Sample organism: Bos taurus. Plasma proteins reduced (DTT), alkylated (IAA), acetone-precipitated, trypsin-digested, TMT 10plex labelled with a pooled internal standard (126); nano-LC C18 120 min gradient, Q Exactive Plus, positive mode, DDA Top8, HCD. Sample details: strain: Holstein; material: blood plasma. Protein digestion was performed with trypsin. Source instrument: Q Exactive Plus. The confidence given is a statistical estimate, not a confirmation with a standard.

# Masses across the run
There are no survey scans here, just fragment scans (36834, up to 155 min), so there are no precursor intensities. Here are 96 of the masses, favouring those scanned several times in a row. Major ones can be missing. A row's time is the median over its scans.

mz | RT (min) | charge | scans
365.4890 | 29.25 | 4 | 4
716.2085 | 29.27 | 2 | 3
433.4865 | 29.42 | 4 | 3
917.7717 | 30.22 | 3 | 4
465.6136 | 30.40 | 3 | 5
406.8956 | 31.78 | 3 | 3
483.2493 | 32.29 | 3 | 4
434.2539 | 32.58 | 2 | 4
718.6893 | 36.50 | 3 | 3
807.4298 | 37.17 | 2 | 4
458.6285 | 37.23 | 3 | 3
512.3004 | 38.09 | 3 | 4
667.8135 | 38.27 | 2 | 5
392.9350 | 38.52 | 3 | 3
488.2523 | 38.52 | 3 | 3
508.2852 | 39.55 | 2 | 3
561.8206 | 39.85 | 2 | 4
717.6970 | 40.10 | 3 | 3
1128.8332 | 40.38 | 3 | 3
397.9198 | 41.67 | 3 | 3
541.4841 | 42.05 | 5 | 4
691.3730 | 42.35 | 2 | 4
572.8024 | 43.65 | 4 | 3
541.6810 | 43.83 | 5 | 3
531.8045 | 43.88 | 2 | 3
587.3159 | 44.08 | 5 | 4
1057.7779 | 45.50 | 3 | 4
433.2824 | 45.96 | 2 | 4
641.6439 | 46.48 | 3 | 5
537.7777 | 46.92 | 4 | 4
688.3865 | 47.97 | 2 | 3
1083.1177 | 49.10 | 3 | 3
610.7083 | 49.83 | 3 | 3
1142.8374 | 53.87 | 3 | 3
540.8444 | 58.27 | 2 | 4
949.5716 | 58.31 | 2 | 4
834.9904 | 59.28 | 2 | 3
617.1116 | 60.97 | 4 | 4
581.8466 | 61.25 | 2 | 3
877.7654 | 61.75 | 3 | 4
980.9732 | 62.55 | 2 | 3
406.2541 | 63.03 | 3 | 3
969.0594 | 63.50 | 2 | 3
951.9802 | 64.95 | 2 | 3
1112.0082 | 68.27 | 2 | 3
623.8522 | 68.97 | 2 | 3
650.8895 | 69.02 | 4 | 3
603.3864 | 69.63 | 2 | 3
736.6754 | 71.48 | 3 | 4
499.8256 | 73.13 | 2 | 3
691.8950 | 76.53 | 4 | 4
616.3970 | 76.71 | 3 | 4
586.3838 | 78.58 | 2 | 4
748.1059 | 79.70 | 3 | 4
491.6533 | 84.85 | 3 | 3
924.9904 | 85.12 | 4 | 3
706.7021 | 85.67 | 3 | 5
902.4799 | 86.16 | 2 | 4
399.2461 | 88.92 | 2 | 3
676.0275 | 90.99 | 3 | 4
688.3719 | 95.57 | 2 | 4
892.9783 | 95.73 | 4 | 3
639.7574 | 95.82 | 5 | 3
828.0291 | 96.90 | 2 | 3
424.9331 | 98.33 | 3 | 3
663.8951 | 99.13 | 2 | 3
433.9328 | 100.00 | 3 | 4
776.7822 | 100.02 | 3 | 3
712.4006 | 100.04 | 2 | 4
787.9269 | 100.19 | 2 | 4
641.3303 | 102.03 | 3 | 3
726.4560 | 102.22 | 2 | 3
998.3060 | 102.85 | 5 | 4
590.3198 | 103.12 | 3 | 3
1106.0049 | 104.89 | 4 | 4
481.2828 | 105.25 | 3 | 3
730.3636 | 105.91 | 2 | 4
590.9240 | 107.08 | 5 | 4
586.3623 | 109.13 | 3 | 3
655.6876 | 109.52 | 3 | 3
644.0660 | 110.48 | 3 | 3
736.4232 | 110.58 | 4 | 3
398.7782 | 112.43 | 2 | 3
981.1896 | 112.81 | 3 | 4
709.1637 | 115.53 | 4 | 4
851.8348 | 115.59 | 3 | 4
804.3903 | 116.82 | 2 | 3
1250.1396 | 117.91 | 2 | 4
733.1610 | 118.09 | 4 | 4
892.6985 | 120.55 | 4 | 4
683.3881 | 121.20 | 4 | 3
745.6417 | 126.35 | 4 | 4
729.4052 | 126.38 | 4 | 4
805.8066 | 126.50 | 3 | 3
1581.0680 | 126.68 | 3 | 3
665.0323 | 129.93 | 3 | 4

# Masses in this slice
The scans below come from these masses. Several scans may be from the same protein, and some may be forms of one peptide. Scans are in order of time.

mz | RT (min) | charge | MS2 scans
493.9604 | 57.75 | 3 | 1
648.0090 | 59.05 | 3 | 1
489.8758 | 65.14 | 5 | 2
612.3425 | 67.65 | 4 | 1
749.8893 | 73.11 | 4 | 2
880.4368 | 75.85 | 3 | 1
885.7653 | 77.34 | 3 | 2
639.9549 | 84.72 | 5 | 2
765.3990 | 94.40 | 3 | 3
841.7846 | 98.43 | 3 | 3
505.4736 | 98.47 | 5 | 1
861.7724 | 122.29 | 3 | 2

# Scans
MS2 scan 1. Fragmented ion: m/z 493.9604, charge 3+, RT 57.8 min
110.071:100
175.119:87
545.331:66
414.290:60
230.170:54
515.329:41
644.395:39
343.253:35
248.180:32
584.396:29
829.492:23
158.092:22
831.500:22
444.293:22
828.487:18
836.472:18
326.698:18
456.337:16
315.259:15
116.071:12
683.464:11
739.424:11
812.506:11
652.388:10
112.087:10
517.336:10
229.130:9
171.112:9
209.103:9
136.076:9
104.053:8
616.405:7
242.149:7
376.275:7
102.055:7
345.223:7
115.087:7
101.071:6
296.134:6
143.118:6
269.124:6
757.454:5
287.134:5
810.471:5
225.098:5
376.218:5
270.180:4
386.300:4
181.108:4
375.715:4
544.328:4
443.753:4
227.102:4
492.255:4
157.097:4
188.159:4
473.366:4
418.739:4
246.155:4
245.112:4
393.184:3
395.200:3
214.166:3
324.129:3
Potential peptides:
- (+229.16)-LAMVPSHAVVAR (99%)
From: Serotransferrin (TF, Q29443)
Fragment assignments: 104.053 Imm-M | 110.071 Imm-H | 112.087 Imm-R-NH3 | 143.118 internal-AV-CO | 158.092 y1-NH3 | 171.112 internal-AV | 175.119 y1 | 181.108 internal-HA-CO | 209.103 internal-HA | 225.098 internal-SH | 229.130 y2-NH3 | 230.170 tag ion | 246.155 y2 | 270.180 internal-AVV | 296.134 internal-SHA | 315.259 a1 | 326.698 y6 2+ | 343.253 b1 | 345.223 y3 | 395.200 internal-SHAV | 414.290 b2 | 418.739 y8 2+ | 444.293 y4 | 492.255 internal-PSHAV | 515.329 y5 | 517.336 a3 | 545.331 b3 | 616.405 a4 | 644.395 b4 | 652.388 y6 | 739.424 y7 | 810.471 b6-H2O | 828.487 b6 | 836.472 y8

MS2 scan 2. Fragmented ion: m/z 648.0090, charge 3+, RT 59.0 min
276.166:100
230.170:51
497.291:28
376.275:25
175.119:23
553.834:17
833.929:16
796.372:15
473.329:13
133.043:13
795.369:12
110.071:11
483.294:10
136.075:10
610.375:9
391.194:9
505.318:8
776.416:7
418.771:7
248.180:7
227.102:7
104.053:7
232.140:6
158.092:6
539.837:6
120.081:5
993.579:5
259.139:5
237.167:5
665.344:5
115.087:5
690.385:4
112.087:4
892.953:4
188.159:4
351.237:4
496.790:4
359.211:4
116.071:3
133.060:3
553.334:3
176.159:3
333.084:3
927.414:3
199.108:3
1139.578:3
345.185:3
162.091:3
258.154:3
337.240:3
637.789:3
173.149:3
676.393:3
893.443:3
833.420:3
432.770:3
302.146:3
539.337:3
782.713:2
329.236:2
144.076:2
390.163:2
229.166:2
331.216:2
Potential peptides:
- (+229.16)-K(+229.16)NYELLC(+57.02)GDN(+0.98)TR (99%)
From: Serotransferrin (TF, Q29443)
Fragment assignments: 112.087 Imm-R-NH3 | 133.043 Imm-C(cam) | 136.075 Imm-Y | 158.092 y1-NH3 | 175.119 y1 | 230.170 tag ion | 258.154 y2-H2O | 259.139 y2-NH3 | 276.166 y2 | 333.084 internal-C(+57.02)GD | 351.237 b2 2+ | 391.194 y3 | 432.770 b3 2+ | 497.291 b4 2+ | 553.834 b5 2+ | 610.375 b6 2+ | 690.385 b7 2+ | 776.416 b9 2+ | 833.929 b10 2+ | 993.579 b4

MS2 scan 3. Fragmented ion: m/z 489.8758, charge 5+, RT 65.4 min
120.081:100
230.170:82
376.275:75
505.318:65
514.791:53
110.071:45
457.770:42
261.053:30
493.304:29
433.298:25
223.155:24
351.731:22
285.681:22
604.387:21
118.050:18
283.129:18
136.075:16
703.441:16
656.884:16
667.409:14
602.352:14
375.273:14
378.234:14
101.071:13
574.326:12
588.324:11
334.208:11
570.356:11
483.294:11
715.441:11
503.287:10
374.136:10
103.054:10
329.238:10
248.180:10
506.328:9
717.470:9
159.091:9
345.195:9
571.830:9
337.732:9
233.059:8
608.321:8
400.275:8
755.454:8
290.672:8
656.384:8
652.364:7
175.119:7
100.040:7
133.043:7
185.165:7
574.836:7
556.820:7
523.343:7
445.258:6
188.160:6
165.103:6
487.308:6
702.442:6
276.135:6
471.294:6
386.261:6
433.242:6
Potential peptides:
- (+229.16)-DK(+229.16)PDNFQLFQSPHGK(+229.16) (99%)
From: Serotransferrin (TF, Q29443)
Fragment assignments: 101.071 Imm-Q | 110.071 Imm-H | 120.081 Imm-F | 230.170 tag ion | 276.135 internal-FQ | 285.681 y3 2+ | 334.208 y4 2+ | 345.195 b1 | 351.731 b2 2+ | 376.275 y1 | 433.242 y6-NH3 2+ | 433.298 y2 | 457.770 b4 2+ | 514.791 b5 2+ | 570.356 y3 | 571.830 y8 2+ | 588.324 b6 2+ | 667.409 y4

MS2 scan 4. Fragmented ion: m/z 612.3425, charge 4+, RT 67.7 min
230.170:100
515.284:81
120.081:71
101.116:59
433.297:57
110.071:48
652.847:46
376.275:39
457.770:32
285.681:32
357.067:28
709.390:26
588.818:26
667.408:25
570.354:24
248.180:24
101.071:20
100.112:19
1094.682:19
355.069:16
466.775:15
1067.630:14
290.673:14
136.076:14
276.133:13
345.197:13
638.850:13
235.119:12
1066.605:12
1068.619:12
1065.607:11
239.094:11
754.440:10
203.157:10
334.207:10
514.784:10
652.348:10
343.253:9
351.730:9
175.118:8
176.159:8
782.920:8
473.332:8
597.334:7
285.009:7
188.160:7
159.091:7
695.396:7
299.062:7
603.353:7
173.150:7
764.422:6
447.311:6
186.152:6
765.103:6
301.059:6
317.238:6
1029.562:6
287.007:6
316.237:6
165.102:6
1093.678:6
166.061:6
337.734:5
Relative to scan 3, this peptide measures about 1.00 Da heavier. The peaks in common include that scan's b2 2+, b4 2+, y1, y2, y3, y3 2+, y4 and y4 2+. Moved by the same mass, divided by the ion's charge: scan 3's b5 2+ to 515.284, b6 2+ to 588.818.
Potential peptides:
- (+229.16)-DK(+229.16)PDN(+0.98)FQLFQSPHGK(+229.16) (60%)
- (+229.16)-DK(+229.16)PDNFQLFQSPHGK(+229.16) with an M+1 precursor (15%)
- (+229.16)-DK(+229.16)PDNFQ(+0.98)LFQSPHGK(+229.16) (5%)
From: Serotransferrin (TF, Q29443), if the peptide is right
Fragment assignments under the best match: 101.071 Imm-Q | 110.071 Imm-H | 120.081 Imm-F | 230.170 tag ion | 235.119 internal-PH | 276.133 internal-FQ | 285.681 y3 2+ | 334.207 y4 2+ | 345.197 b1 | 351.730 b2 2+ | 376.275 y1 | 433.297 y2 | 457.770 b4 2+ | 515.284 b5 2+ | 570.354 y3 | 588.818 b6 2+ | 652.847 b7 2+ | 667.408 y4 | 709.390 b8 2+ | 754.440 y5 | 782.920 b9 2+ | 1029.562 b5

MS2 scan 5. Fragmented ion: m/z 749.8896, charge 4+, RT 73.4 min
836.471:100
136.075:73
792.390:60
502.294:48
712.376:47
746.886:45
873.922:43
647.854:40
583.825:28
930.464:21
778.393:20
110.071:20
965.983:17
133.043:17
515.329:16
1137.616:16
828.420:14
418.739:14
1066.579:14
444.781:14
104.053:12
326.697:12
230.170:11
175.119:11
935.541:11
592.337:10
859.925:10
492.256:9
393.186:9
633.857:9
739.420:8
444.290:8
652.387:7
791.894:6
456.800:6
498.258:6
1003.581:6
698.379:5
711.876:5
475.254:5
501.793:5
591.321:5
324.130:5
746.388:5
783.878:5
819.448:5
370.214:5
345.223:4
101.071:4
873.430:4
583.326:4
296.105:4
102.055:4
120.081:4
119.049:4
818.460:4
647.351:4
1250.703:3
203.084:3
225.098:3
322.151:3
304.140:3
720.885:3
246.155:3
Against scan 1, the neutral mass is about 1516.67 Da heavier. Shared peaks include that scan's y3, y4, y5, y6, y6 2+, y7, y8 and y8 2+.
Potential peptides:
- (+229.16)-K(+229.16)SVDDYQEC(+57.02)YLAMVPSHAVVAR (99%)
From: Serotransferrin (TF, Q29443)
Fragment assignments: 101.071 Imm-Q | 102.055 Imm-E | 104.053 Imm-M | 110.071 Imm-H | 133.043 Imm-C(cam) | 136.075 Imm-Y | 175.119 y1 | 203.084 internal-AM | 225.098 internal-SH | 230.170 tag ion | 246.155 y2 | 304.140 internal-PSH-H2O | 322.151 internal-PSH | 326.697 y6 2+ | 345.223 y3 | 370.214 y7 2+ | 393.186 internal-PSHA | 418.739 y8 2+ | 444.290 y4 | 444.781 b4 2+ | 492.256 internal-PSHAV | 502.294 b5 2+ | 515.329 y5 | 583.825 b6 2+ | 591.321 internal-PSHAVV | 647.854 b7 2+ | 652.387 y6 | 698.379 y13-H2O 2+ | 712.376 b8 2+ | 739.420 y7 | 778.393 y14-H2O 2+ | 783.878 b9-NH3 2+ | 792.390 b9 2+ | 818.460 y8-H2O | 819.448 y8-NH3 | 836.471 y8 | 873.922 b10 2+ | 930.464 b11 2+ | 935.541 y9 | 965.983 b12 2+ | 1003.581 b5 | 1066.579 y10 | 1137.616 y11 | 1250.703 y12

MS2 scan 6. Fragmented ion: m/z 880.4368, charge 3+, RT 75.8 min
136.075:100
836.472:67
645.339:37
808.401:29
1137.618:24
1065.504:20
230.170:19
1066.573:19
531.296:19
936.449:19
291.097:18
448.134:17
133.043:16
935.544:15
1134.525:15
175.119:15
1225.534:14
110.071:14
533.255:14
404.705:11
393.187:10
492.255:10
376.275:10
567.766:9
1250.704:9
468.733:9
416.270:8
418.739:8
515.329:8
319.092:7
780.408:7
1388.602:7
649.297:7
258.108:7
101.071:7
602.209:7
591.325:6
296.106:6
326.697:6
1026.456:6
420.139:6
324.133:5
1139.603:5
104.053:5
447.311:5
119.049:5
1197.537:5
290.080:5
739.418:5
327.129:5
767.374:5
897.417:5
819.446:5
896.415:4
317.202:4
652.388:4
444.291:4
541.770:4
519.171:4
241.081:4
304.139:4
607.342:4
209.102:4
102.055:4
Potential peptides:
- (+229.16)-SVDNYQEC(+57.02)YLAMVPSHAVVAR with an M+1 precursor (90%)
From: a variant or close relative of Serotransferrin (TF, Q29443)
Fragment assignments: 101.071 Imm-Q | 102.055 Imm-E | 104.053 Imm-M | 110.071 Imm-H | 133.043 Imm-C(cam) | 136.075 Imm-Y | 175.119 y1 | 209.102 internal-HA | 230.170 tag ion | 258.108 internal-QE | 290.080 internal-EC(+57.02) | 317.202 b1 | 326.697 y6 2+ | 393.187 internal-PSHA | 416.270 b2 | 418.739 y8 2+ | 444.291 y4 | 492.255 internal-PSHAV | 515.329 y5 | 531.296 b3 | 591.325 internal-PSHAVV | 645.339 b4 | 652.388 y6 | 739.418 y7 | 780.408 a5 | 808.401 b5 | 819.446 y8-NH3 | 836.472 y8 | 935.544 y9 | 1065.504 b7 | 1066.573 y10 | 1137.618 y11 | 1197.537 a8 | 1225.534 b8 | 1250.704 y12 | 1388.602 b9

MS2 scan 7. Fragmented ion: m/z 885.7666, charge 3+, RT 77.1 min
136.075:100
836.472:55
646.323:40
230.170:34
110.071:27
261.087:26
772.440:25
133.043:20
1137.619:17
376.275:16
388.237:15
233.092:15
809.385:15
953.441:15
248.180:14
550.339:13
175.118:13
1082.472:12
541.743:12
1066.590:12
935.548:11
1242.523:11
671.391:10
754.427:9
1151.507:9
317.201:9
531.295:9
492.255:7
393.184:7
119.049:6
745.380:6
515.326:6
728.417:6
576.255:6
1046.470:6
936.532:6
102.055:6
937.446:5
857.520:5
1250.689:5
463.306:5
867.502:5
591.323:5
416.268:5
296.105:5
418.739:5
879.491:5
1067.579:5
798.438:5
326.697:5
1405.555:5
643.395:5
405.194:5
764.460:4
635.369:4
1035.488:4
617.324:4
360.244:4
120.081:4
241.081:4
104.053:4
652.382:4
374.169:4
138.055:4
Relative to scan 5, the neutral mass is about 341.25 Da lighter. Recurring here: scan 5's y1, y5, y6, y6 2+, y8, y8 2+ and y9.
Potential peptides:
- (+229.16)-SVDDYQEC(+57.02)YLAM(+15.99)VPSHAVVAR (99%)
From: Serotransferrin (TF, Q29443)
Fragment assignments: 102.055 Imm-E | 104.053 Imm-M | 110.071 Imm-H | 133.043 Imm-C(cam) | 136.075 Imm-Y | 175.118 y1 | 230.170 tag ion | 317.201 b1 | 326.697 y6 2+ | 393.184 internal-PSHA | 416.268 b2 | 418.739 y8 2+ | 492.255 internal-PSHAV | 515.326 y5 | 531.295 b3 | 591.323 internal-PSHAVV | 635.369 y6-NH3 | 646.323 b4 | 652.382 y6 | 809.385 b5 | 836.472 y8 | 935.548 y9 | 937.446 b6

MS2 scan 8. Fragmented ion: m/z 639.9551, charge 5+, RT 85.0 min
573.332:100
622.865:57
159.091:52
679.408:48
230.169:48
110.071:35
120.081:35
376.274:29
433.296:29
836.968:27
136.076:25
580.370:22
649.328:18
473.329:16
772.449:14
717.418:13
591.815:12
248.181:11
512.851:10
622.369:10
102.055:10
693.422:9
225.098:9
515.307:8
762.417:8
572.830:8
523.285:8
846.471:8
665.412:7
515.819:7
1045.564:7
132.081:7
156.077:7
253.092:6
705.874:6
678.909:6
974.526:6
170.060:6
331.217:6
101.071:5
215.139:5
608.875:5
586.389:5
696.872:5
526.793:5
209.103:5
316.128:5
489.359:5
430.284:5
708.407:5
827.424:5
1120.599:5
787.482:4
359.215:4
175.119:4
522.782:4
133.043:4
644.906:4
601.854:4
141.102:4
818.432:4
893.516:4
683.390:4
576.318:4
Potential peptides:
- (+229.16)-TVGGK(+229.16)EDVIWELLN(+0.98)HAQEHFGK(+229.16) (98%)
From: Serotransferrin (TF, Q29443)
Fragment assignments: 101.071 Imm-Q | 102.055 Imm-E | 110.071 Imm-H | 120.081 Imm-F | 159.091 Imm-W | 209.103 internal-HA | 225.098 internal-N(+0.98)H-CO | 230.169 tag ion | 253.092 internal-N(+0.98)H | 316.128 internal-WE | 331.217 b1 | 359.215 y4 2+ | 376.274 y1 | 430.284 b2 | 433.296 y2 | 515.819 b6 2+ | 523.285 y7 2+ | 573.332 b7 2+ | 580.370 y3 | 591.815 y8 2+ | 622.865 b8 2+ | 649.328 y9 2+ | 679.408 b9 2+ | 696.872 y10-H2O 2+ | 705.874 y10 2+ | 717.418 y4 | 762.417 y11 2+ | 772.449 b10 2+ | 818.432 y12-NH3 2+ | 836.968 b11 2+ | 846.471 y5 | 893.516 b12 2+ | 974.526 y6 | 1045.564 y7

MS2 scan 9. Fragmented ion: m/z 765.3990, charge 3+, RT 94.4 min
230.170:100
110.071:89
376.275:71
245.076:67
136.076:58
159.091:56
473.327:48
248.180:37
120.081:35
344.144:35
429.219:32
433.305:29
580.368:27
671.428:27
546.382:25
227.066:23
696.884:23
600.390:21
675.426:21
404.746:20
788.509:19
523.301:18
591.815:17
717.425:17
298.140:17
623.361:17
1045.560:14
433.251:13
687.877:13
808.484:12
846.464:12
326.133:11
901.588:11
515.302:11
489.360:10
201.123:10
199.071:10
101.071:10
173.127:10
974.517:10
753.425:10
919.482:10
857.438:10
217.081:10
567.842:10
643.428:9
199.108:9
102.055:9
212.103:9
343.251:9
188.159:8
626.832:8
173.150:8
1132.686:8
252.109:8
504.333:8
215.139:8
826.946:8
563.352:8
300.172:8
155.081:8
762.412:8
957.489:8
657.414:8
Relative to scan 8, the neutral mass is about 901.56 Da lighter. Shared peaks include that scan's y1, y2, y3, y4, y5, y6, y7 and y8 2+.
Potential peptides:
- EDVIWELLNHAQEHFGK(+229.16) (99%)
From: Serotransferrin (TF, Q29443)
Fragment assignments: 101.071 Imm-Q | 102.055 a1 | 110.071 Imm-H | 120.081 Imm-F | 159.091 Imm-W | 217.081 a2 | 227.066 b2-H2O | 230.170 tag ion | 245.076 b2 | 252.109 internal-NH | 300.172 internal-IW | 326.133 b3-H2O | 344.144 b3 | 376.275 y1 | 433.305 y2 | 580.368 y3 | 591.815 y8 2+ | 717.425 y4 | 846.464 y5 | 919.482 y13 2+ | 957.489 y6-NH3 | 974.517 y6 | 1045.560 y7

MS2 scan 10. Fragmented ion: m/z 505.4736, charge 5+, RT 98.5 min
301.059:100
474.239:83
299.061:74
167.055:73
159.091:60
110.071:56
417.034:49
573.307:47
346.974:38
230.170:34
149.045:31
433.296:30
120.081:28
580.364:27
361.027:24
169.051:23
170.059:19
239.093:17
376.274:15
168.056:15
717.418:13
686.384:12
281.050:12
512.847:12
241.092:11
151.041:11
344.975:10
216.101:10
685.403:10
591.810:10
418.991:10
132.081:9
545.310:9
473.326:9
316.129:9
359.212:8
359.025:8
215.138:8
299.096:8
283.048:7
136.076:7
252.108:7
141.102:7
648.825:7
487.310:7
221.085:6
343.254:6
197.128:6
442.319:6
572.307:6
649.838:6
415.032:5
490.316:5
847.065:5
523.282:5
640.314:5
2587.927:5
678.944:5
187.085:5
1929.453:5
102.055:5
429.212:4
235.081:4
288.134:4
Relative to scan 9, this peptide measures about 229.16 Da heavier. Shared peaks include scan 9's y1, y2, y3, y4 and y8 2+. Moved by the same mass: scan 9's b2 to 474.239, b3 to 573.307.
Potential peptides:
- (+229.16)-EDVIWELLNHAQEHFGK(+229.16) (99%)
From: Serotransferrin (TF, Q29443)
Fragment assignments: 102.055 Imm-E | 110.071 Imm-H | 120.081 Imm-F | 159.091 Imm-W | 230.170 tag ion | 359.212 b1 | 376.274 y1 | 429.212 internal-IWE | 433.296 y2 | 474.239 b2 | 523.282 y7 2+ | 545.310 a3 | 573.307 b3 | 580.364 y3 | 591.810 y8 2+ | 640.314 y9-NH3 2+ | 648.825 y9 2+ | 686.384 b4 | 717.418 y4

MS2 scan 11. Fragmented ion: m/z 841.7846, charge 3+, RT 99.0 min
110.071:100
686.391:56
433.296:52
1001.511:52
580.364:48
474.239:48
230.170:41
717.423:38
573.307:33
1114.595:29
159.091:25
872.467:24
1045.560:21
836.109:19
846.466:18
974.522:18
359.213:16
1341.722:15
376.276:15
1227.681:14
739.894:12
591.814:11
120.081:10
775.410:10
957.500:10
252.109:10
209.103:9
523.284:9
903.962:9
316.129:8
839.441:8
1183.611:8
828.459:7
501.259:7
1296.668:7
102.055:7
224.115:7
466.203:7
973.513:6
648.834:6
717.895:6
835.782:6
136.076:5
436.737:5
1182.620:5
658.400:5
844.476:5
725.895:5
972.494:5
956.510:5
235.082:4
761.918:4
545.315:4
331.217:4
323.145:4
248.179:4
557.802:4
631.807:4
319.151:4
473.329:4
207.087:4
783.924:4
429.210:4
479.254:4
The same neutral mass as scan 10, in a different charge state and at about the same time. Shared peaks include that scan's b4, y1, y2, y3, y4, y7 2+, y8 2+ and y9 2+.
Potential peptides:
- (+229.16)-EDVIWELLNHAQEHFGK(+229.16) (99%)
From: Serotransferrin (TF, Q29443)
Fragment assignments: 102.055 Imm-E | 110.071 Imm-H | 120.081 Imm-F | 159.091 Imm-W | 209.103 internal-HA | 224.115 internal-NH-CO | 230.170 tag ion | 252.109 internal-NH | 316.129 internal-WE | 323.145 internal-NHA | 331.217 a1 | 359.213 b1 | 376.276 y1 | 429.210 internal-IWE | 433.296 y2 | 466.203 internal-HAQE | 474.239 b2 | 479.254 y6-NH3 2+ | 523.284 y7 2+ | 545.315 a3 | 573.307 b3 | 580.364 y3 | 591.814 y8 2+ | 648.834 y9 2+ | 658.400 a4 | 686.391 b4 | 717.423 y4 | 739.894 b10 2+ | 761.918 y11 2+ | 775.410 b11 2+ | 828.459 y5-H2O | 835.782 parent-H2O 3+ | 836.109 parent-NH3 3+ | 839.441 b12 2+ | 844.476 a5 | 846.466 y5 | 872.467 b5 | 903.962 b13 2+ | 956.510 y6-H2O | 957.500 y6-NH3 | 972.494 b14 2+ | 973.513 a6 | 974.522 y6 | 1001.511 b6 | 1045.560 y7 | 1114.595 b7 | 1182.620 y8 | 1227.681 b8 | 1296.668 y9 | 1341.722 b9

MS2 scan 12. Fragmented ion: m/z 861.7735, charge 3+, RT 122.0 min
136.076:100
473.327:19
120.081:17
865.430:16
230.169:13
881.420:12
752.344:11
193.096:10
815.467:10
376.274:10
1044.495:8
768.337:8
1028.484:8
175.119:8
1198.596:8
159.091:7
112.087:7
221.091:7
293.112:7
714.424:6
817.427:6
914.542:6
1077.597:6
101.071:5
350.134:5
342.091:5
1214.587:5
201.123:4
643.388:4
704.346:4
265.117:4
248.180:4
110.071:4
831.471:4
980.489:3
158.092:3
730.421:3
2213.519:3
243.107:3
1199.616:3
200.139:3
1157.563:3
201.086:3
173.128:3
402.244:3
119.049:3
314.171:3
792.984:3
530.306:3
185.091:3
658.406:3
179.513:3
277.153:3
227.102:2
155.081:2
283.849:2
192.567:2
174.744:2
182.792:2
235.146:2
Potential peptides:
- (+229.16)-M(+15.99)DFELYLGYEYVTALQNLR (99%)
From: Serotransferrin (TF, Q29443)
Fragment assignments: 101.071 Imm-Q | 112.087 Imm-R-NH3 | 120.081 Imm-F | 136.076 Imm-Y | 158.092 y1-NH3 | 173.128 internal-VT-CO | 175.119 y1 | 193.096 internal-GY-CO | 201.123 internal-VT | 221.091 internal-GY | 230.169 tag ion | 243.107 internal-QN | 265.117 internal-YE-CO | 277.153 internal-LY | 293.112 internal-YE | 350.134 internal-GYE | 402.244 y3 | 530.306 y4 | 643.388 y5 | 704.346 b4-CH4SO | 714.424 y6 | 768.337 b4 | 815.467 y7 | 817.427 b5-CH4SO | 881.420 b5 | 914.542 y8 | 980.489 b6-CH4SO | 1044.495 b6 | 1077.597 y9 | 1157.563 b7 | 1214.587 b8

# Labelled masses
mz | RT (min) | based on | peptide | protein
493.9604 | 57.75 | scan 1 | (+229.16)-LAMVPSHAVVAR | TF
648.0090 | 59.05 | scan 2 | (+229.16)-K(+229.16)NYELLC(+57.02)GDN(+0.98)TR | TF
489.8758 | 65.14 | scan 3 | (+229.16)-DK(+229.16)PDNFQLFQSPHGK(+229.16) | TF
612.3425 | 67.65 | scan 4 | (+229.16)-DK(+229.16)PDN(+0.98)FQLFQSPHGK(+229.16) (uncertain) | TF, if the peptide is right
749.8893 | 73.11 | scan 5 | (+229.16)-K(+229.16)SVDDYQEC(+57.02)YLAMVPSHAVVAR | TF
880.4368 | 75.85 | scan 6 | (+229.16)-SVDNYQEC(+57.02)YLAMVPSHAVVAR with an M+1 precursor | a variant or close relative of TF
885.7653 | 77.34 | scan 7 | (+229.16)-SVDDYQEC(+57.02)YLAM(+15.99)VPSHAVVAR | TF
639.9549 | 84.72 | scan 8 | (+229.16)-TVGGK(+229.16)EDVIWELLN(+0.98)HAQEHFGK(+229.16) | TF
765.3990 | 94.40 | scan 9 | EDVIWELLNHAQEHFGK(+229.16) | TF
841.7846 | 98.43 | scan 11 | (+229.16)-EDVIWELLNHAQEHFGK(+229.16) | TF
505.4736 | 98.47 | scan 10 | (+229.16)-EDVIWELLNHAQEHFGK(+229.16) | TF
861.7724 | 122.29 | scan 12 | (+229.16)-M(+15.99)DFELYLGYEYVTALQNLR | TF

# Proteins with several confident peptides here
- Scans 1, 2, 3, 5, 6, 7, 8, 9, 10, 11 and 12: 9 peptides of Serotransferrin (TF, Q29443) or of its close relatives. Scan 4 may belong here too.